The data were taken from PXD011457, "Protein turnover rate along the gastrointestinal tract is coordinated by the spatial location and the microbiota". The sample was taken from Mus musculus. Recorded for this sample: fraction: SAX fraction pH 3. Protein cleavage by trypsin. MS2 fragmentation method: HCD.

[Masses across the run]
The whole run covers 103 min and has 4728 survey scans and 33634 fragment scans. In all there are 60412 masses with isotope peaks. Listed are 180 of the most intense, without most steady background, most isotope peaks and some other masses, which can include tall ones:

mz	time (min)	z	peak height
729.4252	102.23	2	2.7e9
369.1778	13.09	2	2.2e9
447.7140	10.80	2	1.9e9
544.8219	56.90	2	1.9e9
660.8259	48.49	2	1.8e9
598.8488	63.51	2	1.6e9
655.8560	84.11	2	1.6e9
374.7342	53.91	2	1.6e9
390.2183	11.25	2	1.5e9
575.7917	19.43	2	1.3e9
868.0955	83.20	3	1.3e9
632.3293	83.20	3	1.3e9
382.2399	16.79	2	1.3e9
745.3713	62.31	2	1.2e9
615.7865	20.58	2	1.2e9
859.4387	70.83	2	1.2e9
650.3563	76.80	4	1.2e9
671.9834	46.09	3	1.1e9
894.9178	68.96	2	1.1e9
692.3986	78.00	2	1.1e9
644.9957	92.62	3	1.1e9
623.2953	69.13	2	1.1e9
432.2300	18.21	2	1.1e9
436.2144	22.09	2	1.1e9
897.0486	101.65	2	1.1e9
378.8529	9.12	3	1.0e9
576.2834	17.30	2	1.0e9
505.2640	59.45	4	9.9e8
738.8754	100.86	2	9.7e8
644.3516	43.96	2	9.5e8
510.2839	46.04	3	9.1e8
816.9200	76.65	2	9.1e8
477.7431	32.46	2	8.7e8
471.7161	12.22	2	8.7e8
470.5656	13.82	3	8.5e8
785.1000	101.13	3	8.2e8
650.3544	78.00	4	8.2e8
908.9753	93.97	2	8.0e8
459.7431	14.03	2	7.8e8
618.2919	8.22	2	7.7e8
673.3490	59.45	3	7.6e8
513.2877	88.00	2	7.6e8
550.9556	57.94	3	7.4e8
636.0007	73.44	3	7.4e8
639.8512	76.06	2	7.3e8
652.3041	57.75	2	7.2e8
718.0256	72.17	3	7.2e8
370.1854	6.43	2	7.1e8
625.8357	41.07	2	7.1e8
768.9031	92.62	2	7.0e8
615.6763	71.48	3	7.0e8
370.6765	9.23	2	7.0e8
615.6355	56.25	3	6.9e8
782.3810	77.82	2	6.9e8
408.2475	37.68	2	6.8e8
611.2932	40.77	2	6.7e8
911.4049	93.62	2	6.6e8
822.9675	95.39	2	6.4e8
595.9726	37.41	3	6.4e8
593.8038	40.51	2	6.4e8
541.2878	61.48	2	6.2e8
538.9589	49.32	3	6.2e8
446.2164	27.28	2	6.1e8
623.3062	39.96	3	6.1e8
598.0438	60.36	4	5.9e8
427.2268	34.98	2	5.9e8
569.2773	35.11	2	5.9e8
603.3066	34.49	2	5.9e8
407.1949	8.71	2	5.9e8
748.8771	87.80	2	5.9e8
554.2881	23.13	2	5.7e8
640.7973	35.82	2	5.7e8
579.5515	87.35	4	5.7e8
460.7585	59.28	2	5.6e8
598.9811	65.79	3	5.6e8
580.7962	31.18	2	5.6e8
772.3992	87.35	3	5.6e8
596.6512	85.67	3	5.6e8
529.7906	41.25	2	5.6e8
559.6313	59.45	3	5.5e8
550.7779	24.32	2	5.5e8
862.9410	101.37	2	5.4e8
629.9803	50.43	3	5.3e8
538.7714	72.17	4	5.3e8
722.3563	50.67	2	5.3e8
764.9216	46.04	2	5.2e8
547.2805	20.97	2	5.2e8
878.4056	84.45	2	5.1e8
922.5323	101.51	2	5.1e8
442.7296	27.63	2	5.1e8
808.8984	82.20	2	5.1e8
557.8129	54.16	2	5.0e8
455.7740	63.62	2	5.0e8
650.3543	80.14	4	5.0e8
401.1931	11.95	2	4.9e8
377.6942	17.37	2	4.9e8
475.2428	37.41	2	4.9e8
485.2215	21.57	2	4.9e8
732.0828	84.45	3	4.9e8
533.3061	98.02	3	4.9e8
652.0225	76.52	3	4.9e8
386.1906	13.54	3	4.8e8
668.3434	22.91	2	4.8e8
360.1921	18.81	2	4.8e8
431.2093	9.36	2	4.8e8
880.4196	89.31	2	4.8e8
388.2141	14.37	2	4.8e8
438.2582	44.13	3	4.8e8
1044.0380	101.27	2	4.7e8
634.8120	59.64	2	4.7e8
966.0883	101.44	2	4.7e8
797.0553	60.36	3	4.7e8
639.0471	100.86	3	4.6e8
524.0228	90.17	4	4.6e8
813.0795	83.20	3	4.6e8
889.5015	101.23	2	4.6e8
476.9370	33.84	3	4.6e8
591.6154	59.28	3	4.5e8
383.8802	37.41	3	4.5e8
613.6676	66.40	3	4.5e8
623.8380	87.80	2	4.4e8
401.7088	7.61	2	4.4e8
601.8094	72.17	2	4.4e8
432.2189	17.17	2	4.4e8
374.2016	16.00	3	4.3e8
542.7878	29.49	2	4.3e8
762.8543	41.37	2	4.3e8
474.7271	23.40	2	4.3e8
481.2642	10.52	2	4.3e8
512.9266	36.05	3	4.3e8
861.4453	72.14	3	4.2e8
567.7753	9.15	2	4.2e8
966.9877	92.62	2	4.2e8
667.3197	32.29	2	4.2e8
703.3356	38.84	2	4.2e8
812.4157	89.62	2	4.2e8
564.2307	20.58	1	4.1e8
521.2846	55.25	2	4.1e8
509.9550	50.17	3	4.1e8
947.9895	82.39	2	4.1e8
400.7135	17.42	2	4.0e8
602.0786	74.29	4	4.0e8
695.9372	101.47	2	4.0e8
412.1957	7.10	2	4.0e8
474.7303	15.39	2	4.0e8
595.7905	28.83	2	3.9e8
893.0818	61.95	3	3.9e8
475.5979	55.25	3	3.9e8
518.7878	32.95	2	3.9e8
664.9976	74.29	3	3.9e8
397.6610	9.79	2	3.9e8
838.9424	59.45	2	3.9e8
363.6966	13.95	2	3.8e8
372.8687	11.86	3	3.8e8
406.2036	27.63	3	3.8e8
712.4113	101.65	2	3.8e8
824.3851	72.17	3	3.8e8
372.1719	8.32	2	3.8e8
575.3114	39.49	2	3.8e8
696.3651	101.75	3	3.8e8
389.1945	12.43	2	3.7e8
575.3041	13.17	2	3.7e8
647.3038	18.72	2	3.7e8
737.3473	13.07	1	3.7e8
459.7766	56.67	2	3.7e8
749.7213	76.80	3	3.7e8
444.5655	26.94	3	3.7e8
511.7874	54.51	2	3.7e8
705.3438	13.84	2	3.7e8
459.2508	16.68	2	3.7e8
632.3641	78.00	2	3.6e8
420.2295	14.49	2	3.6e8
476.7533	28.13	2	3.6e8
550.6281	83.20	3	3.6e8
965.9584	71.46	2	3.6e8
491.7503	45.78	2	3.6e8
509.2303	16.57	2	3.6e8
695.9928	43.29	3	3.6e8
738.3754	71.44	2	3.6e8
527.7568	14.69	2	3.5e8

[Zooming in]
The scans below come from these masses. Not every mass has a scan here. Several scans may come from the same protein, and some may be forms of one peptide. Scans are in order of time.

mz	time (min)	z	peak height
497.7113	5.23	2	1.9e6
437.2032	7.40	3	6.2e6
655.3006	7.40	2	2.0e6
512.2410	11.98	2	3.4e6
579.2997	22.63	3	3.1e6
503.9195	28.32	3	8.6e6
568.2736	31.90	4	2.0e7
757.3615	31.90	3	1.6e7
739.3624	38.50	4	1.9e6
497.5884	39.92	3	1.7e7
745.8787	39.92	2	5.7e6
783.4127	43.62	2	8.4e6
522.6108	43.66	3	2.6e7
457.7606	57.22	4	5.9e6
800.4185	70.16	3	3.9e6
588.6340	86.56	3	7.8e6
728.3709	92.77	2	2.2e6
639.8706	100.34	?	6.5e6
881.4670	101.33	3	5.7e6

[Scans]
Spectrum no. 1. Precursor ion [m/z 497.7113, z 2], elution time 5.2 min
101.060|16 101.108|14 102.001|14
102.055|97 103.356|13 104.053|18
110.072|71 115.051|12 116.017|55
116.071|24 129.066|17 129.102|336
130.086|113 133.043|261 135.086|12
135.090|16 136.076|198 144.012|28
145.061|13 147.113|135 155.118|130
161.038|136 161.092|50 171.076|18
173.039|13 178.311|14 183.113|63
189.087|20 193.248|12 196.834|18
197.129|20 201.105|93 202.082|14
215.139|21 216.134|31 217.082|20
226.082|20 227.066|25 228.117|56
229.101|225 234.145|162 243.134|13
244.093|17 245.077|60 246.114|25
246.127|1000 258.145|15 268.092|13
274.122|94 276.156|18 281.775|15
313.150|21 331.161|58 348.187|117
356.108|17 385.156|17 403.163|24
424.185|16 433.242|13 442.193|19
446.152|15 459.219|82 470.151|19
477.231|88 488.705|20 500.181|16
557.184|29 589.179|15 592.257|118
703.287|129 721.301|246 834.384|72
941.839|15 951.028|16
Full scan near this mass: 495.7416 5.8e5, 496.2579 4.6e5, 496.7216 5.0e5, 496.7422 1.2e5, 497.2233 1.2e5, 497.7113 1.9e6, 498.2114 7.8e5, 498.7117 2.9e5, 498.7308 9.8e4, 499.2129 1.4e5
Peptide: C(cam)LEDENSK (confidence 99%)
Protein: Desmoplakin (Dsp, E9Q557)
Peaks accounted for: imm K (101.108), imm E (102.055), y(1)-H2O (129.102), y(1)-NH3 (130.086), a(1) (133.043), y(1) (147.113), internal NS (202.082), internal LE-CO (215.139), y(2)-H2O (216.134), internal ED-CO (217.082), internal EN-H2O (226.082), internal ED-H2O (227.066), y(2) (234.145), internal LE (243.134), internal EN (244.093), internal ED (245.077), a(2) (246.127), b(2) (274.122), y(3)-NH3 (331.161), y(3) (348.187), b(3)-H2O (385.156), b(3) (403.163), internal DENS (446.152), y(4)-H2O (459.219), y(4) (477.231), precursor-H2O++ (488.705), b(4)-H2O (500.181), y(5) (592.257), y(6)-H2O (703.287), y(6) (721.301), y(7) (834.384)

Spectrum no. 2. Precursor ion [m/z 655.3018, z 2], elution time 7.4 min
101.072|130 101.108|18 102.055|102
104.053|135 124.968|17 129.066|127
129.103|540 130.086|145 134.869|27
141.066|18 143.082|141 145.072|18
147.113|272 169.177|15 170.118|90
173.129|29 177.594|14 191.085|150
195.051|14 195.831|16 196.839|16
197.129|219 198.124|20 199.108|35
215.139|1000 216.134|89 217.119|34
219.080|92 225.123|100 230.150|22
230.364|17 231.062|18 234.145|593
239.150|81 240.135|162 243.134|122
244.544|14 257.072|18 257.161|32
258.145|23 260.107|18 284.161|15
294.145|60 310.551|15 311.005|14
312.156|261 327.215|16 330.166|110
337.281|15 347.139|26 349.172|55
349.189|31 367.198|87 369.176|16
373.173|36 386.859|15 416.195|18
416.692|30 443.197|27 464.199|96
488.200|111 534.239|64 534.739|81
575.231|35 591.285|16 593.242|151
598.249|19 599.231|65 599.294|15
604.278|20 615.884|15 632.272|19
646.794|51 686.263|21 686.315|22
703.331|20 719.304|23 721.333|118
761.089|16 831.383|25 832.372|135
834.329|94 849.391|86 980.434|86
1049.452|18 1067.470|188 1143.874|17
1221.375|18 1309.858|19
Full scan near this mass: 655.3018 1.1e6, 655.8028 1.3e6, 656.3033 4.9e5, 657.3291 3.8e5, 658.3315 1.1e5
Peptide: EISMQKEDDSK (confidence 99%)
Protein: Desmoplakin (Dsp, E9Q557)
Peaks accounted for: imm Q (101.072), imm K (101.108), a(1) (102.055), imm M (104.053), y(1)-H2O (129.103), y(1)-NH3 (130.086), y(1) (147.113), internal SM-CO (191.085), a(2) (215.139), y(2)-H2O (216.134), y(2)-NH3 (217.119), internal SM (219.080), b(2)-H2O (225.123), internal KE-CO (230.150), internal DD (231.062), y(2) (234.145), internal KE-H2O (240.135), b(2) (243.134), internal QK (257.161), internal KE (258.145), internal MQ (260.107), b(3)-H2O (312.156), b(3) (330.166), internal SMQ (347.139), y(3) (349.172), internal KED (373.173), y(7)-H2O++ (416.195), y(7)-NH3++ (416.692), b(4)-H2O (443.197), y(4) (464.199), internal KEDD (488.200), y(9)++ (534.239), y(9)++ iso1 (534.739), y(5)-H2O (575.231), y(5) (593.242), precursor-NH3++ (646.794), y(6)-H2O (703.331), y(6) (721.333), y(7)-H2O (831.383), y(7)-NH3 (832.372), y(7) (849.391), y(8) (980.434), y(9)-H2O (1049.452), y(9) (1067.470)

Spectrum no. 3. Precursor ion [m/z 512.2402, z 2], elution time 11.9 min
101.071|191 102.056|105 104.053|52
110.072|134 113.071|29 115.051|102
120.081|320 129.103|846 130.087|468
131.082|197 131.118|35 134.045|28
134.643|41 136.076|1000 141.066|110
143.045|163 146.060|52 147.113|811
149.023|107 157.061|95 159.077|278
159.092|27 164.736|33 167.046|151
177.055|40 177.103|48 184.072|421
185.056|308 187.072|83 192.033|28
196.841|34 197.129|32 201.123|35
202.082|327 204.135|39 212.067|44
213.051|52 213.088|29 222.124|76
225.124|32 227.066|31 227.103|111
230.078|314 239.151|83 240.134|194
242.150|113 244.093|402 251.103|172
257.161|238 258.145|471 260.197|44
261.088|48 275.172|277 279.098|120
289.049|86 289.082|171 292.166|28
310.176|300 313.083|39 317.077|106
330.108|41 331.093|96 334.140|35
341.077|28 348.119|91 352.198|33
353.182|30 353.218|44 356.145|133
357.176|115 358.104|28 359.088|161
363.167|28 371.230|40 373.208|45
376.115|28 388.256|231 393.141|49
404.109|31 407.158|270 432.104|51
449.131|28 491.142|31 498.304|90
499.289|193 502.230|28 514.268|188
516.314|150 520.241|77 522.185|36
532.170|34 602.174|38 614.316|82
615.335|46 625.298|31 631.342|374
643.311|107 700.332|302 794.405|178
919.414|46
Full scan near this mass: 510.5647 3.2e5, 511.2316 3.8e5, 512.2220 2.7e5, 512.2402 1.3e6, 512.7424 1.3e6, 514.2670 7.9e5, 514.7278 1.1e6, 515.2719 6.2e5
Peptide: NDYDQLQK (confidence 99%)
Protein: Desmoplakin (Dsp, E9Q557)
Peaks accounted for: imm Q (101.071), y(1)-H2O (129.103), y(1)-NH3 (130.087), imm Y (136.076), y(1) (147.113), a(2) (202.082), b(2)-H2O (212.067), b(2)-NH3 (213.051), b(2) (230.078), y(2)-H2O (257.161), y(2)-NH3 (258.145), y(2) (275.172), internal DQL (357.176), y(3)-NH3 (371.230), b(3)-NH3 (376.115), y(3) (388.256), b(3) (393.141), internal YDQ (407.158), b(4)-NH3 (491.142), y(4)-H2O (498.304), y(4)-NH3 (499.289), y(4) (516.314), internal YDQL (520.241), internal DYDQ (522.185), y(5)-NH3 (614.316), y(5) (631.342), y(6) (794.405)

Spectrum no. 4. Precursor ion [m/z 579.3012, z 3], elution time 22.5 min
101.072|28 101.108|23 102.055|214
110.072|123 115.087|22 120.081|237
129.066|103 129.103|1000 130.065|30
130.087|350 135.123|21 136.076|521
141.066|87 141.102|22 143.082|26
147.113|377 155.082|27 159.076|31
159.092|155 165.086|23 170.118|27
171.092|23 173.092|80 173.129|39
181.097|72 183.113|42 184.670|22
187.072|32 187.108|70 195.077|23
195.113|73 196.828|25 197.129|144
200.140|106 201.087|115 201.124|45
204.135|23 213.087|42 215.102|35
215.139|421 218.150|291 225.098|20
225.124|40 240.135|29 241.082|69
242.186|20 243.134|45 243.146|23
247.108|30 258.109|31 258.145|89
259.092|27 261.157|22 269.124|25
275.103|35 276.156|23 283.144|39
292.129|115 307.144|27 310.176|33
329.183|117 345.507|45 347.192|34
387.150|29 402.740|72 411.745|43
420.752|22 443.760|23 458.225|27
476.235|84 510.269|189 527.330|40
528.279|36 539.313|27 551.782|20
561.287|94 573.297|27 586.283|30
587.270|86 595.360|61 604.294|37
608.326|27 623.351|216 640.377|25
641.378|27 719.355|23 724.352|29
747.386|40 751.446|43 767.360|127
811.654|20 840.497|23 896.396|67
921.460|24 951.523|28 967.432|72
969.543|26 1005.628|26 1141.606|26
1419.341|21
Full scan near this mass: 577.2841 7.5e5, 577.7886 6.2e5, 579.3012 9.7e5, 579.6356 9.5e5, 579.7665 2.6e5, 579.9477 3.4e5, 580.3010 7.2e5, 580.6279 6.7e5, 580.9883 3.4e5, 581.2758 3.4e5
Peptide: EIERLKAEYQEEAK (confidence 99%)
Protein: Desmoplakin (Dsp, E9Q557)
Peaks accounted for: imm Q (101.072), imm K (101.108), a(1) (102.055), y(1)-H2O (129.103), y(1)-NH3 (130.087), imm Y (136.076), y(1) (147.113), internal AE-CO (173.092), y(2)-H2O (200.140), internal AE (201.087), y(2)-NH3 (201.124), a(2) (215.139), y(2) (218.150), b(2)-H2O (225.124), internal EE-H2O (241.082), internal LK (242.186), b(2) (243.134), internal QE (258.109), internal EE (259.092), internal YQ (292.129), y(3)-H2O (329.183), y(3) (347.192), internal QEE (387.150), b(7)-H2O++ (411.745), b(7)++ (420.752), y(4)-H2O (458.225), y(4) (476.235), b(4)-H2O (510.269), internal ERLK (527.330), b(4) (528.279), precursor-H2O+++ (573.297), y(5)-H2O (586.283), y(5)-NH3 (587.270), y(5) (604.294), b(5)-H2O (623.351), y(12)++ (747.386), b(6)-H2O (751.446), y(6) (767.360), b(7) (840.497), y(7) (896.396), b(8)-H2O (951.523), y(8) (967.432), b(8) (969.543)

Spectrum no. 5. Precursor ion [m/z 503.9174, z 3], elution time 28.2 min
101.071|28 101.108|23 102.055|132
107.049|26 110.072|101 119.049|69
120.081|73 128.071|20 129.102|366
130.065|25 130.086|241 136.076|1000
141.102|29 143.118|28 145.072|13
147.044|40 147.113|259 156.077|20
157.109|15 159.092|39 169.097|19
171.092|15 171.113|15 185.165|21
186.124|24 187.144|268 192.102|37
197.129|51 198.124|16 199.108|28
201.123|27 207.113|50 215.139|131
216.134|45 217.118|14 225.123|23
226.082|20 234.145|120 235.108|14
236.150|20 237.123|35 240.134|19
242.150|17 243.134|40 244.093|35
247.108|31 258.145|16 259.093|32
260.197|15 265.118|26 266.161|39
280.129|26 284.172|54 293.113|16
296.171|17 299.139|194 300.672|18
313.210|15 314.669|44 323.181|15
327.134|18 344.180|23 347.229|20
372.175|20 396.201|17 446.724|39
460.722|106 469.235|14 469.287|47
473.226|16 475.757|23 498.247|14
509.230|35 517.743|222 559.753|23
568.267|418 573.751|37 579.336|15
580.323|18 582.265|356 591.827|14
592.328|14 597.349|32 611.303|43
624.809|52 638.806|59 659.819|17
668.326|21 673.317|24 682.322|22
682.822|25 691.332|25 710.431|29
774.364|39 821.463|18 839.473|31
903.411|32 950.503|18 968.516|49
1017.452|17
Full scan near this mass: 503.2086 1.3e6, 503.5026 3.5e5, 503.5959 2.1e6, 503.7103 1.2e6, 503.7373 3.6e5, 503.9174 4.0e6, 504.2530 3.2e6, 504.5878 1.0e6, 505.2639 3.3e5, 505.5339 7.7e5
Peptide: RRWEYENELSK (confidence 90%)
Protein: Desmoplakin (Dsp, E9Q557)
Peaks accounted for: imm K (101.108), imm E (102.055), y(1)-H2O (129.102), y(1)-NH3 (130.086), imm Y (136.076), y(1) (147.113), b(2)++ (157.109), imm W (159.092), internal LS (201.123), internal EL-CO (215.139), y(2)-H2O (216.134), y(2)-NH3 (217.118), internal EL-H2O (225.123), internal EN-H2O (226.082), y(2) (234.145), internal EL (243.134), internal EN (244.093), internal EY-CO (265.118), internal EY (293.113), b(2) (313.210), b(4)++ (314.669), y(3) (347.229), b(5)++ (396.201), b(6)++ (460.722), precursor-NH3+++ (498.247), b(7)-NH3++ (509.230), b(7)++ (517.743), b(8)-NH3++ (573.751), b(8)++ (582.265), b(4)-NH3 (611.303), b(9)++ (638.806), y(10)-H2O++ (668.326), b(10)-H2O++ (673.317), b(10)++ (682.322), b(10)++ iso1 (682.822), b(5)-NH3 (774.364), b(6)-NH3 (903.411), b(7)-NH3 (1017.452)

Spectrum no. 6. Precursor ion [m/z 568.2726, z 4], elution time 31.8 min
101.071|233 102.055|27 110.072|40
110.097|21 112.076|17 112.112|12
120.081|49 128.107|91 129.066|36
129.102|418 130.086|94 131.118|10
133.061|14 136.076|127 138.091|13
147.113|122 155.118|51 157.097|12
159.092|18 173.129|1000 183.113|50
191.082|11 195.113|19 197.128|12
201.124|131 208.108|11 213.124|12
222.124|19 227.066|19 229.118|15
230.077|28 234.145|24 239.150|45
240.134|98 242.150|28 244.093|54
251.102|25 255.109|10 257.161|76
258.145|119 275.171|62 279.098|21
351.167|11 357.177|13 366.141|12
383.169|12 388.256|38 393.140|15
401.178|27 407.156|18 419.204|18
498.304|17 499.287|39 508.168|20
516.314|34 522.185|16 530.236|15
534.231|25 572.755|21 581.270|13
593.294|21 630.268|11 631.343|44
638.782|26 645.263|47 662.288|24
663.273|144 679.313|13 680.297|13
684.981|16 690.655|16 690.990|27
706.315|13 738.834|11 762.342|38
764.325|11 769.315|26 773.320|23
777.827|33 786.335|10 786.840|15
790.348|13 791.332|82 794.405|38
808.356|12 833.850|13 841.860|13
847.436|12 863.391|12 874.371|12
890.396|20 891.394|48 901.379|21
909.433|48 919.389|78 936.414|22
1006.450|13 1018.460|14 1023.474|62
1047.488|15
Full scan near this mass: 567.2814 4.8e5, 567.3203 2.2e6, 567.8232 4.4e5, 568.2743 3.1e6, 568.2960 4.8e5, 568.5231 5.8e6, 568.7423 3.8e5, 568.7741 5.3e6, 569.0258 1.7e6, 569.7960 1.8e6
Compared with scan 3, the neutral mass is about 1246.60 Da heavier. Recurring here: that scan's y(1), y(2), y(3), y(4), y(5) and y(6).
Peptide: TVEDRFDQQKNDYDQLQK (confidence 99%)
Protein: Desmoplakin (Dsp, E9Q557)
Peaks accounted for: imm Q (101.071), imm E (102.055), imm F (120.081), y(1)-H2O (129.102), y(1)-NH3 (130.086), imm Y (136.076), y(2)++ (138.091), y(1) (147.113), a(2) (173.129), b(2)-H2O (183.113), b(2) (201.124), internal VE (229.118), internal ND (230.077), internal QL (242.150), internal DQ (244.093), internal DY-CO (251.102), y(2)-H2O (257.161), y(2)-NH3 (258.145), y(2) (275.171), internal DY (279.098), internal DQL (357.177), internal EDR-H2O (383.169), y(3) (388.256), internal NDY (393.140), internal EDR (401.178), internal YDQ (407.156), internal DRF (419.204), y(4)-H2O (498.304), y(4)-NH3 (499.287), internal NDYD (508.168), y(4) (516.314), internal DYDQ (522.185), internal DRFD (534.231), y(5) (631.343), y(16)+++ (690.655), y(16)+++ iso1 (690.990), b(12)++ (738.834), y(6) (794.405), b(7) (863.391), y(7) (909.433), y(8)-NH3 (1006.450), y(8) (1023.474)

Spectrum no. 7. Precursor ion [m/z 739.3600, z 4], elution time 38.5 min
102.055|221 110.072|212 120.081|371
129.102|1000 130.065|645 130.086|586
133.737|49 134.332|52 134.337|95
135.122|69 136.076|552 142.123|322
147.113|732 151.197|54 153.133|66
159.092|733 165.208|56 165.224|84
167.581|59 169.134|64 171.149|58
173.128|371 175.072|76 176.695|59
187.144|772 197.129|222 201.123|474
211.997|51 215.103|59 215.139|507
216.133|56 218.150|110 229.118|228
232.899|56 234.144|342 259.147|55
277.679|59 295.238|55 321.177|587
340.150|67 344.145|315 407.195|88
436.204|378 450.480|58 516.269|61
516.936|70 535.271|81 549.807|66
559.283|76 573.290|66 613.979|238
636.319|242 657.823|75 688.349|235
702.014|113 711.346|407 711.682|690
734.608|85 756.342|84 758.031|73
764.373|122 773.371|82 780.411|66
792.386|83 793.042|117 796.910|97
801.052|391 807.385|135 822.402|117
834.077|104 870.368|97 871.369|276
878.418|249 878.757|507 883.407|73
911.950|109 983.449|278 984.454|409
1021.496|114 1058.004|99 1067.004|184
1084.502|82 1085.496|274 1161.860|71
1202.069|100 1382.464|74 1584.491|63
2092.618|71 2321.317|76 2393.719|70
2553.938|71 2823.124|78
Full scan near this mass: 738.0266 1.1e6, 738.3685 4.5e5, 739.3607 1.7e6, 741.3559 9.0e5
Peptide: LRQRPYGSHRETQTEYEWTVDSSK with an M+1 precursor (confidence 70%) / LRQRPYGSHRETQ(deam)TEYEWTVDSSK (confidence 15%)
The 1 Da shift has two readings: isotope or deamidation.
Protein: Desmoplakin (Dsp, E9Q557)
Peaks accounted for (best match): imm E (102.055), imm H (110.072), y(1)-H2O (129.102), y(1)-NH3 (130.086), imm Y (136.076), y(1) (147.113), imm W (159.092), y(2)-H2O (216.133), y(2) (234.144), b(4)++ (277.679), y(3) (321.177), y(4) (436.204), y(5) (535.271), b(15)+++ (613.979), y(6) (636.319), b(17)+++ (711.346), b(17)+++ iso1 (711.682), precursor-H2O++++ (734.608), b(18)+++ (773.371), b(13)-NH3++ (796.910), y(7) (822.402), b(21)+++ (878.418), b(21)+++ iso1 (878.757), b(15)-NH3++ (911.950), b(17)-NH3++ (1058.004)

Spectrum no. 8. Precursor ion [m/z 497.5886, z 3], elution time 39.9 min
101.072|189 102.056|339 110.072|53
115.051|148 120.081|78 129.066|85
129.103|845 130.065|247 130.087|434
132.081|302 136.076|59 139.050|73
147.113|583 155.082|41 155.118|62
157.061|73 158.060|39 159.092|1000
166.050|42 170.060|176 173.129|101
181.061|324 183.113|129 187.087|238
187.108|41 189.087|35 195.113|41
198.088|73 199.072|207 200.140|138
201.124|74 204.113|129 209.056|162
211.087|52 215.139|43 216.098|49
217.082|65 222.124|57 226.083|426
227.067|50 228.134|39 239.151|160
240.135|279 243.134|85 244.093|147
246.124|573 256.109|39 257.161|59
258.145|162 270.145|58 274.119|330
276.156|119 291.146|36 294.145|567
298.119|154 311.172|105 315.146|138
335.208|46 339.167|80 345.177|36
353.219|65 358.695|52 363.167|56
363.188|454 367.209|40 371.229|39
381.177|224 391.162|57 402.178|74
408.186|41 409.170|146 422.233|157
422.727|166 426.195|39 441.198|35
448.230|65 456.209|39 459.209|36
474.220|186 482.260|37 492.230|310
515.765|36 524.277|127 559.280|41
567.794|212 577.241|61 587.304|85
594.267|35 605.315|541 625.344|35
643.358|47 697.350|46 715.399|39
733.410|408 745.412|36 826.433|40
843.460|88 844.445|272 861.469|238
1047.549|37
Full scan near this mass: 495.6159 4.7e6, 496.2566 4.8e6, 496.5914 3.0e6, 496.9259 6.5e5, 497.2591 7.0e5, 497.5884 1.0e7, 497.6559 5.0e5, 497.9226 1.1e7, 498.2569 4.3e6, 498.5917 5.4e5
Peptide: ENLSWQKLESEK (confidence 99%)
Protein: Desmoplakin (Dsp, E9Q557)
Peaks accounted for: imm Q (101.072), a(1) (102.056), y(1)-H2O (129.103), y(1)-NH3 (130.087), y(1) (147.113), imm W (159.092), internal LS-CO (173.129), internal LS-H2O (183.113), internal ES-CO (189.087), internal ES-H2O (199.072), internal NL-CO (200.140), internal LS (201.124), internal LE-CO (215.139), a(2) (216.098), internal ES (217.082), b(2)-H2O (226.083), b(2)-NH3 (227.067), internal NL (228.134), internal LE (243.134), b(2) (244.093), internal SW-CO (246.124), internal SW-H2O (256.109), internal QK (257.161), y(2)-H2O (258.145), internal SW (274.119), y(2) (276.156), internal WQ (315.146), b(3)-H2O (339.167), y(3)-H2O (345.177), internal KLE-H2O (353.219), y(6)-NH3++ (358.695), y(3) (363.188), y(6)++ (367.209), internal KLE (371.229), internal SWQ (402.178), y(7)-H2O++ (422.233), y(7)-NH3++ (422.727), b(4)-H2O (426.195), internal LESE (459.209), y(4)-H2O (474.220), y(4) (492.230), y(8)-NH3++ (515.765), y(8)++ (524.277), y(9)-NH3++ (559.280), y(9)++ (567.794), y(5)-H2O (587.304), y(5) (605.315), y(6)-H2O (715.399), y(6) (733.410), y(7)-H2O (843.460), y(7)-NH3 (844.445), y(7) (861.469), y(8) (1047.549)

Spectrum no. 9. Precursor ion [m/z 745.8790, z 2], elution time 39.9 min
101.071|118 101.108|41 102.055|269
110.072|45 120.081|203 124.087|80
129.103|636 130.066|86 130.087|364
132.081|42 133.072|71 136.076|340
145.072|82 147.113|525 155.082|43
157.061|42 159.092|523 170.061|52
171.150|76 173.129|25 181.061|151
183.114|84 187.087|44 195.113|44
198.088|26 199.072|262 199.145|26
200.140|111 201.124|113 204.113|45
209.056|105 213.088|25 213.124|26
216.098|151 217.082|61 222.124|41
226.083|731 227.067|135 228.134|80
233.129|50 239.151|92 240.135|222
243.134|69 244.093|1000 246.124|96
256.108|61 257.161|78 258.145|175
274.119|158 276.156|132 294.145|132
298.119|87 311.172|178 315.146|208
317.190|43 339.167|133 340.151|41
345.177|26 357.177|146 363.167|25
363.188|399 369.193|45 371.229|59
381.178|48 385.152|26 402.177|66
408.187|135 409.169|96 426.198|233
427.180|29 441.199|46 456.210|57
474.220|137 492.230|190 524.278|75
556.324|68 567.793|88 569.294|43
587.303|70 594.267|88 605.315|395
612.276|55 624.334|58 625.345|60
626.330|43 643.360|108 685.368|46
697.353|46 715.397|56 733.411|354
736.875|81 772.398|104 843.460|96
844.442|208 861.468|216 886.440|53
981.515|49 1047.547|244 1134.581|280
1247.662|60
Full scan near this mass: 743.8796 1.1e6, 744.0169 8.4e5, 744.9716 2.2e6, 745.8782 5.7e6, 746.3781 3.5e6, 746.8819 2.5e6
Same neutral mass as scan 8, in a different charge state and at about the same time. Recurring here: that scan's y(3), y(4), y(5), y(6), y(7), y(8), y(8)++ and y(9)++.
Peptide: ENLSWQKLESEK (confidence 99%)
Protein: Desmoplakin (Dsp, E9Q557)
Peaks accounted for: imm Q (101.071), imm K (101.108), a(1) (102.055), y(1)-H2O (129.103), y(1)-NH3 (130.087), y(1) (147.113), imm W (159.092), internal LS-CO (173.129), internal LS-H2O (183.114), internal ES-H2O (199.072), internal NL-CO (200.140), internal LS (201.124), a(2) (216.098), internal ES (217.082), b(2)-H2O (226.083), b(2)-NH3 (227.067), internal NL (228.134), internal LE (243.134), b(2) (244.093), internal SW-CO (246.124), internal SW-H2O (256.108), internal QK (257.161), y(2)-H2O (258.145), internal SW (274.119), y(2) (276.156), internal WQ (315.146), b(3)-H2O (339.167), b(3)-NH3 (340.151), y(3)-H2O (345.177), b(3) (357.177), y(3) (363.188), internal KLE (371.229), internal SWQ (402.177), b(4)-H2O (426.198), b(4)-NH3 (427.180), y(4)-H2O (474.220), y(4) (492.230), y(8)++ (524.278), internal WQKL (556.324), y(9)++ (567.793), y(5)-H2O (587.303), y(5) (605.315), b(5)-H2O (612.276), y(10)++ (624.334), y(6)-H2O (715.397), y(6) (733.411), precursor-H2O++ (736.875), y(7)-H2O (843.460), y(7)-NH3 (844.442), y(7) (861.468), b(7) (886.440), b(8)-H2O (981.515), y(8) (1047.547), y(9) (1134.581), y(10) (1247.662)

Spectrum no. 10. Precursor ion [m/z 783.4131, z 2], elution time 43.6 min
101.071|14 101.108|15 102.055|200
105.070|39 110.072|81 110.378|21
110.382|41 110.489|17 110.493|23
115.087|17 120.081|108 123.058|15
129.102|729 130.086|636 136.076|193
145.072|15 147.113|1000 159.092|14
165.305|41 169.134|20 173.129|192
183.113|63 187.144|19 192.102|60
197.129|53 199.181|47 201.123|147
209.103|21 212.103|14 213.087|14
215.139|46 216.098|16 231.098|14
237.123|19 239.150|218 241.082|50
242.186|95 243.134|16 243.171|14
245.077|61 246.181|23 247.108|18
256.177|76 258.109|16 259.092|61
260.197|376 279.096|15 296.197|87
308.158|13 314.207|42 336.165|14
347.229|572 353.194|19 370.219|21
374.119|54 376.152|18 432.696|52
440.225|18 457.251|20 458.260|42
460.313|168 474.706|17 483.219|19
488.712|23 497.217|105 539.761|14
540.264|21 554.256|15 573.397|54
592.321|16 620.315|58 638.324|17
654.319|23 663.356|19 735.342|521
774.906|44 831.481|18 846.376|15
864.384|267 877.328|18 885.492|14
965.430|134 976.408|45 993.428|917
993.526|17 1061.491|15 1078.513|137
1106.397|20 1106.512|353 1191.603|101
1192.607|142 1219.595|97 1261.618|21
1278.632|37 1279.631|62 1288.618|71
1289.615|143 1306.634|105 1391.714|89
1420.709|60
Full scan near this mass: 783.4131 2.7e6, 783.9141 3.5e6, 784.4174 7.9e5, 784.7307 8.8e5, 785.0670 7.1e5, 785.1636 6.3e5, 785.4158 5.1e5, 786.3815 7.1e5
Peptide: VRNSYDEEIISLK (confidence 99%)
Protein: Desmoplakin (Dsp, E9Q557)
Peaks accounted for: imm K (101.108), imm E (102.055), y(1)-H2O (129.102), y(1)-NH3 (130.086), imm Y (136.076), y(1) (147.113), internal IS-CO (173.129), internal IS-H2O (183.113), internal IS (201.123), internal EI-CO (215.139), internal EE-CO (231.098), b(2)-NH3 (239.150), internal EE-H2O (241.082), y(2)-H2O (242.186), internal EI (243.134), y(2)-NH3 (243.171), internal DE (245.077), b(2) (256.177), internal EE (259.092), y(2) (260.197), internal YD (279.096), internal IIS-H2O (296.197), internal IIS (314.207), y(3) (347.229), b(3)-NH3 (353.194), b(3) (370.219), internal DEE (374.119), b(7)++ (432.696), b(4)-NH3 (440.225), b(4) (457.251), y(4) (460.313), b(8)++ (497.217), y(5) (573.397), a(5) (592.321), b(5) (620.315), b(6) (735.342), precursor-NH3++ (774.906), y(7) (831.481), b(7)-H2O (846.376), b(7) (864.384), a(8) (965.430), b(8)-NH3 (976.408), b(8) (993.428), a(9) (1078.513), b(9) (1106.512), a(10) (1191.603), a(10) iso1 (1192.607), b(10) (1219.595), a(11) (1278.632), b(11)-H2O (1288.618), b(11) (1306.634)

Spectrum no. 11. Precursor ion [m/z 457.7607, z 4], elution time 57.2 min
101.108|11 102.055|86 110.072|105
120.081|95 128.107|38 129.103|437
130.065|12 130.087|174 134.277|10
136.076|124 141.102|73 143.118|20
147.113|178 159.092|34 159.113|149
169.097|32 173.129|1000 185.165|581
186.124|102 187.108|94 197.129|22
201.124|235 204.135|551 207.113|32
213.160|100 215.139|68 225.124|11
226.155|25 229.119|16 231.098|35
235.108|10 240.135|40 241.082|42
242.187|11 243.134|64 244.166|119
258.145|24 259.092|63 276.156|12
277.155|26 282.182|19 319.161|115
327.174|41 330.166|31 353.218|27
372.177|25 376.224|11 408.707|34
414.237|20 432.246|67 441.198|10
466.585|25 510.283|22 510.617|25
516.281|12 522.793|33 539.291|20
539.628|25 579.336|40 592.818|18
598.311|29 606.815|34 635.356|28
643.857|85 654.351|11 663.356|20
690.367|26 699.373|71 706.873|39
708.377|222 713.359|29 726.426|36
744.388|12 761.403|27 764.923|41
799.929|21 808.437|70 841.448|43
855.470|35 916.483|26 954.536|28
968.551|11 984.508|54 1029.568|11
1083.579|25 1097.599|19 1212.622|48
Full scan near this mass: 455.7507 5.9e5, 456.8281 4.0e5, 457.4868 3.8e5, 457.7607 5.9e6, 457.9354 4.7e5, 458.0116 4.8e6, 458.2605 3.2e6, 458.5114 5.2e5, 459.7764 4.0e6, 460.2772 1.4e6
Peptide: LVSLEELKRQAELDGK (confidence 99%)
Protein: Desmoplakin (Dsp, E9Q557)
Peaks accounted for: imm K (101.108), imm E (102.055), y(1)-H2O (129.103), y(1)-NH3 (130.087), y(1) (147.113), internal SL-CO (173.129), a(2) (185.165), y(2)-H2O (186.124), y(2)-NH3 (187.108), internal SL (201.124), y(2) (204.135), b(2) (213.160), internal LE-CO (215.139), internal LE-H2O (225.124), internal LD (229.119), internal EE-CO (231.098), internal EE-H2O (241.082), internal LK (242.187), internal LE (243.134), internal EE (259.092), b(3)-H2O (282.182), y(3) (319.161), internal SLE (330.166), internal LEE (372.177), y(4)-H2O (414.237), y(4) (432.246), y(13)+++ (510.283), y(13)+++ iso1 (510.617), y(9)++ (522.793), y(14)+++ (539.291), y(14)+++ iso1 (539.628), y(10)++ (579.336), y(11)++ (643.857), y(12)-H2O++ (699.373), y(12)++ (708.377), y(13)++ (764.923), y(14)-NH3++ (799.929), y(14)++ (808.437), y(8) (916.483)

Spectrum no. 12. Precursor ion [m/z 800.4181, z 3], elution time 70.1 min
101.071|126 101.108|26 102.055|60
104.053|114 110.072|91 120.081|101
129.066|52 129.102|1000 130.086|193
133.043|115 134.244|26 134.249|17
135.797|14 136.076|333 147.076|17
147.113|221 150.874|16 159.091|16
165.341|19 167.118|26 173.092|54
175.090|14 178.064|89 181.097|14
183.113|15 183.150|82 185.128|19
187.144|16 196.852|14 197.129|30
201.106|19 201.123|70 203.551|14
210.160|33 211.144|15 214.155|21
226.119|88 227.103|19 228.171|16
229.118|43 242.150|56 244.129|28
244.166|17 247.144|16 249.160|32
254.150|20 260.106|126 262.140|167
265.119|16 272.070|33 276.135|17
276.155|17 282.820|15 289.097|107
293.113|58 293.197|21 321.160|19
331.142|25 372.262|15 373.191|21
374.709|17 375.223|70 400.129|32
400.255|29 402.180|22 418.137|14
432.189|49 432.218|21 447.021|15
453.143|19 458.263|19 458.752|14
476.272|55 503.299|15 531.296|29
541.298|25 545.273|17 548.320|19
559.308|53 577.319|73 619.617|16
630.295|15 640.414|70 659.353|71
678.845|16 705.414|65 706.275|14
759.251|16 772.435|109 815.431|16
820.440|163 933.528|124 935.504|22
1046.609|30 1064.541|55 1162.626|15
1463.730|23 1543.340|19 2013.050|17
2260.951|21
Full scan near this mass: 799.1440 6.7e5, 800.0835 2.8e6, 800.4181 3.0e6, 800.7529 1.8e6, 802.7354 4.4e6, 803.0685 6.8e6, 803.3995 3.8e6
Peptide: KVTAMQLYEC(cam)QLIDKTTLDK with an M+1 precursor (confidence 99%)
Protein: Desmoplakin (Dsp, E9Q557)
Peaks accounted for: imm Q (101.071), a(1) (101.108), imm E (102.055), imm M (104.053), y(1)-H2O (129.102), y(1)-NH3 (130.086), imm C(cam) (133.043), imm Y (136.076), y(1) (147.113), b(2)-H2O (210.160), b(2)-NH3 (211.144), b(2) (228.171), y(2)-H2O (244.129), y(2) (262.140), internal AMQ (331.142), a(4) (372.262), internal MQL (373.191), y(3) (375.223), internal EC(cam)Q-H2O (400.129), b(4) (400.255), internal C(cam)QL (402.180), internal EC(cam)Q (418.137), internal TAMQ (432.189), internal YEC(cam) (453.143), y(4)-H2O (458.263), y(8)-NH3++ (458.752), y(4) (476.272), a(5) (503.299), b(5) (531.296), y(5)-H2O (559.308), y(5) (577.319), b(6) (659.353), y(6) (705.414), b(7) (772.435), y(7) (820.440), y(8) (933.528), b(8) (935.504), y(9) (1046.609), b(9) (1064.541), y(12) (1463.730)

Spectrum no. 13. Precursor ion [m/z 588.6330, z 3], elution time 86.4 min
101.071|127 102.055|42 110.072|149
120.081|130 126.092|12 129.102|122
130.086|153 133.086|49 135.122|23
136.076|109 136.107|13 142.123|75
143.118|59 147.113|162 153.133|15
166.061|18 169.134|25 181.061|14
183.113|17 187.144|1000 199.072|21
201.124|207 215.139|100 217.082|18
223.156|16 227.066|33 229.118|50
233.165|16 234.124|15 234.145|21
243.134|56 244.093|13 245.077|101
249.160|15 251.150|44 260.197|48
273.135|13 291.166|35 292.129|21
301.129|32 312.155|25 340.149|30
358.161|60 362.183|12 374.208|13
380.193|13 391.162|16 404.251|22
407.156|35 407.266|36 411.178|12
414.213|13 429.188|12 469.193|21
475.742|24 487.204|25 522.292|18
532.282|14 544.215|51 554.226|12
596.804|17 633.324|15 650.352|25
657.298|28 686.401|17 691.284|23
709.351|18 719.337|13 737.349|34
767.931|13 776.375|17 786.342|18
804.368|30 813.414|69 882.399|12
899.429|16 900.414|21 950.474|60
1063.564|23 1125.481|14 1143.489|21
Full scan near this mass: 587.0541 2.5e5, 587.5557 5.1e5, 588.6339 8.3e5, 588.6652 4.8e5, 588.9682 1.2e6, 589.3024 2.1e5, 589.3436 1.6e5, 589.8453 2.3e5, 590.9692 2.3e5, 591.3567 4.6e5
Peptide: TIEDLELHYQDFIK (confidence 99%)
Protein: Desmoplakin (Dsp, E9Q557)
Peaks accounted for: imm Q (101.071), imm E (102.055), imm H (110.072), imm F (120.081), y(1)-H2O (129.102), y(1)-NH3 (130.086), imm Y (136.076), y(1) (147.113), a(2) (187.144), internal DL-CO (201.124), b(2) (215.139), internal ED-CO (217.082), internal LH-CO (223.156), internal ED-H2O (227.066), internal DL (229.118), internal IE (243.134), internal QD (244.093), internal ED (245.077), internal LH (251.150), y(2) (260.197), internal HY-CO (273.135), internal YQ (292.129), internal HY (301.129), internal IED-H2O (340.149), internal IED (358.161), internal ELH-H2O (362.183), internal ELH (380.193), internal QDF (391.162), internal YQD (407.156), y(3) (407.266), internal LHY (414.213), internal HYQ (429.188), y(7)++ (475.742), internal EDLE (487.204), y(4) (522.292), y(8)++ (532.282), internal HYQD (544.215), internal YQDF (554.226), y(9)++ (596.804), y(5)-NH3 (633.324), y(5) (650.352), y(6) (813.414), y(7) (950.474), y(8) (1063.564)

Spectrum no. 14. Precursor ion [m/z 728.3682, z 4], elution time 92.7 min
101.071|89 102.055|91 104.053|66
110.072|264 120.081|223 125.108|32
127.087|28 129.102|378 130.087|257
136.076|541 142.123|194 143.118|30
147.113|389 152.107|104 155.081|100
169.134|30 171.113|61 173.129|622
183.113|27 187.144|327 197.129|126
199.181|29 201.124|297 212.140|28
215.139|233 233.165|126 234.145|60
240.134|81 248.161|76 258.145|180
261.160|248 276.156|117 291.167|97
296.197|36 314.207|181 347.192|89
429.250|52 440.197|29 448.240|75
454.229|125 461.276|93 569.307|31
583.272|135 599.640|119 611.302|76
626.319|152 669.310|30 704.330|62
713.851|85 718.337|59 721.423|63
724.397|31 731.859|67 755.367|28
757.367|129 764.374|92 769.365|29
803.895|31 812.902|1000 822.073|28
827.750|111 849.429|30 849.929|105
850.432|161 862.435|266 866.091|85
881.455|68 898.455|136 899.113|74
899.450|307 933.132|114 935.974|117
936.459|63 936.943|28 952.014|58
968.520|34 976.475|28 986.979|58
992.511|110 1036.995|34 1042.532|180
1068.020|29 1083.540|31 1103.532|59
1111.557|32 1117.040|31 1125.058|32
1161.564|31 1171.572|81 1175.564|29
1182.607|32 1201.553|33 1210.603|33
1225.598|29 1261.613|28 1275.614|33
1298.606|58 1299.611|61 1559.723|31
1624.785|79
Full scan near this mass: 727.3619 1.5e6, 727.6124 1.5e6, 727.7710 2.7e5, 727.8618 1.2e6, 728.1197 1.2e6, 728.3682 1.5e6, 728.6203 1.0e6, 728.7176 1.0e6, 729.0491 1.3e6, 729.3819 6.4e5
Peptide: LTVDN(deam)AVARDLIDFDDRQQIYTAEK (confidence 85%)
Protein: Desmoplakin (Dsp, E9Q557)
Peaks accounted for: imm Q (101.071), imm E (102.055), imm F (120.081), y(1)-H2O (129.102), y(1)-NH3 (130.087), imm Y (136.076), y(1) (147.113), a(2) (187.144), b(2)-H2O (197.129), b(2) (215.139), y(2)-H2O (258.145), y(2) (276.156), b(3)-H2O (296.197), b(3) (314.207), y(3) (347.192), y(4) (448.240), y(5) (611.302), y(10)++ (626.319), y(12)++ (757.367), y(23)+++ (899.450), y(24)+++ (933.132), y(16)-H2O++ (976.475)

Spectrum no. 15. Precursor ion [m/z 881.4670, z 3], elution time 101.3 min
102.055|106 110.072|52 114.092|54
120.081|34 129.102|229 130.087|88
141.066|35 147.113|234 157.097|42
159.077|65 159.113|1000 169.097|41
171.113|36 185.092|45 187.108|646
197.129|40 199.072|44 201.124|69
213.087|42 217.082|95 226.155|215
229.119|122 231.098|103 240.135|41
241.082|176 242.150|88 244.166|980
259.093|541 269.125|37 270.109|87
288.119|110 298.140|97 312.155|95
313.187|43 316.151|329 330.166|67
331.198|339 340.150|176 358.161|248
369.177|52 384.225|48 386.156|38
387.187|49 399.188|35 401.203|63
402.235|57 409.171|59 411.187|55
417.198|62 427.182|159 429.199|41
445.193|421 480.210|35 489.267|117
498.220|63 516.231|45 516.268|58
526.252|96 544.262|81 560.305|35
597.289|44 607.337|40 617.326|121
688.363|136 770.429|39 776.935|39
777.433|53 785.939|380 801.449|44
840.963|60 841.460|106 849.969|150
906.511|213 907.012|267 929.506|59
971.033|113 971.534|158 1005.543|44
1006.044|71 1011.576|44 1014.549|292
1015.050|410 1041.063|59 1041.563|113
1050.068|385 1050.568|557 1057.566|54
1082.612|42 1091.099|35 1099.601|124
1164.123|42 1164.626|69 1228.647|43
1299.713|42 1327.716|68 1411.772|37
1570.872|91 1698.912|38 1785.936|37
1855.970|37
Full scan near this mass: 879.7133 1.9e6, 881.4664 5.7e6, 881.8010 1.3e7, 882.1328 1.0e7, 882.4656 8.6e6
Peptide: SVEEVASEIQPFLRGAGAIAGASASPK (confidence 99%)
Protein: Desmoplakin (Dsp, E9Q557)
Peaks accounted for: imm E (102.055), imm F (120.081), y(1)-H2O (129.102), y(1)-NH3 (130.087), internal AS-H2O (141.066), y(1) (147.113), y(3)-H2O++ (157.097), internal AS (159.077), a(2) (159.113), b(2)-H2O (169.097), internal VA (171.113), internal SP (185.092), b(2) (187.108), internal SE-H2O (199.072), internal VE-CO (201.124), internal SE (217.082), y(2)-H2O (226.155), internal VE (229.119), internal EE-CO (231.098), internal EE-H2O (241.082), internal IQ (242.150), y(2) (244.166), internal EE (259.093), internal ASE-H2O (270.109), internal ASE (288.119), b(3)-H2O (298.140), internal SEI-H2O (312.155), y(3)-H2O (313.187), b(3) (316.151), internal SEI (330.166), y(3) (331.198), internal VEE-H2O (340.150), internal VEE (358.161), y(4)-H2O (384.225), internal EVAS (387.187), internal ASEI (401.203), y(4) (402.235), a(4) (417.198), b(4)-H2O (427.182), internal EEVA (429.199), b(4) (445.193), y(5) (489.267), a(5) (516.268), b(5)-H2O (526.252), b(5) (544.262), y(6) (560.305), b(6)-H2O (597.289), y(14)++ (607.337), y(7) (617.326), y(8) (688.363), y(17)-H2O++ (776.935), y(17)-NH3++ (777.433), y(17)++ (785.939), y(9) (801.449), y(18)-H2O++ (840.963), y(18)-NH3++ (841.460), y(18)++ (849.969), y(19)++ (906.511), y(19)++ iso1 (907.012), y(11) (929.506), y(20)++ (971.033), y(20)++ iso1 (971.534), y(21)-H2O++ (1005.543), y(21)-NH3++ (1006.044), y(21)++ (1014.549), y(21)++ iso1 (1015.050), y(22)-H2O++ (1041.063), y(22)-NH3++ (1041.563), y(22)++ (1050.068), y(22)++ iso1 (1050.568), y(13) (1057.566), y(23)++ (1099.601), y(24)++ (1164.123), y(24)++ iso1 (1164.626), y(25)++ (1228.647), y(17) (1570.872)

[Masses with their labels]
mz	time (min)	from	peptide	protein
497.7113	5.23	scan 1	C(cam)LEDENSK	Dsp
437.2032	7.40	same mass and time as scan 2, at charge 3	EISMQKEDDSK	Dsp
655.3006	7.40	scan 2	EISMQKEDDSK	Dsp
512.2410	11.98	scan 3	NDYDQLQK	Dsp
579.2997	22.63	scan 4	EIERLKAEYQEEAK	Dsp
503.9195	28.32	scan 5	RRWEYENELSK	Dsp
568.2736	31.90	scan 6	TVEDRFDQQKNDYDQLQK	Dsp
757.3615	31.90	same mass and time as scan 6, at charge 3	TVEDRFDQQKNDYDQLQK	Dsp
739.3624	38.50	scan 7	LRQRPYGSHRETQTEYEWTVDSSK with an M+1 precursor (uncertain)	Dsp
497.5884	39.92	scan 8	ENLSWQKLESEK	Dsp
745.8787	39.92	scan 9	ENLSWQKLESEK	Dsp
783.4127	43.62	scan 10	VRNSYDEEIISLK	Dsp
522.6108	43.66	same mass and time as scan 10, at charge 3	VRNSYDEEIISLK	Dsp
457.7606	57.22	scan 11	LVSLEELKRQAELDGK	Dsp
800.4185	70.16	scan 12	KVTAMQLYEC(cam)QLIDKTTLDK with an M+1 precursor	Dsp
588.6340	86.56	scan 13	TIEDLELHYQDFIK	Dsp
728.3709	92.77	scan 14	LTVDN(deam)AVARDLIDFDDRQQIYTAEK	Dsp
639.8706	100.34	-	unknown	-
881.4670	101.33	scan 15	SVEEVASEIQPFLRGAGAIAGASASPK	Dsp

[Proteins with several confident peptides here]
- Scans 1, 2, 3, 4, 5, 6, 7, 8, 9, 10, 11, 12, 13, 14 and 15: 14 peptides of Desmoplakin (Dsp, E9Q557). These scans cover residues 591-604, 1088-1103, 1139-1156, 1163-1174, 1235-1245, 1338-1375, 1511-1518, 1954-1977, 1986-2005, 2012-2038 and 2079-2103 of its 2883 residues.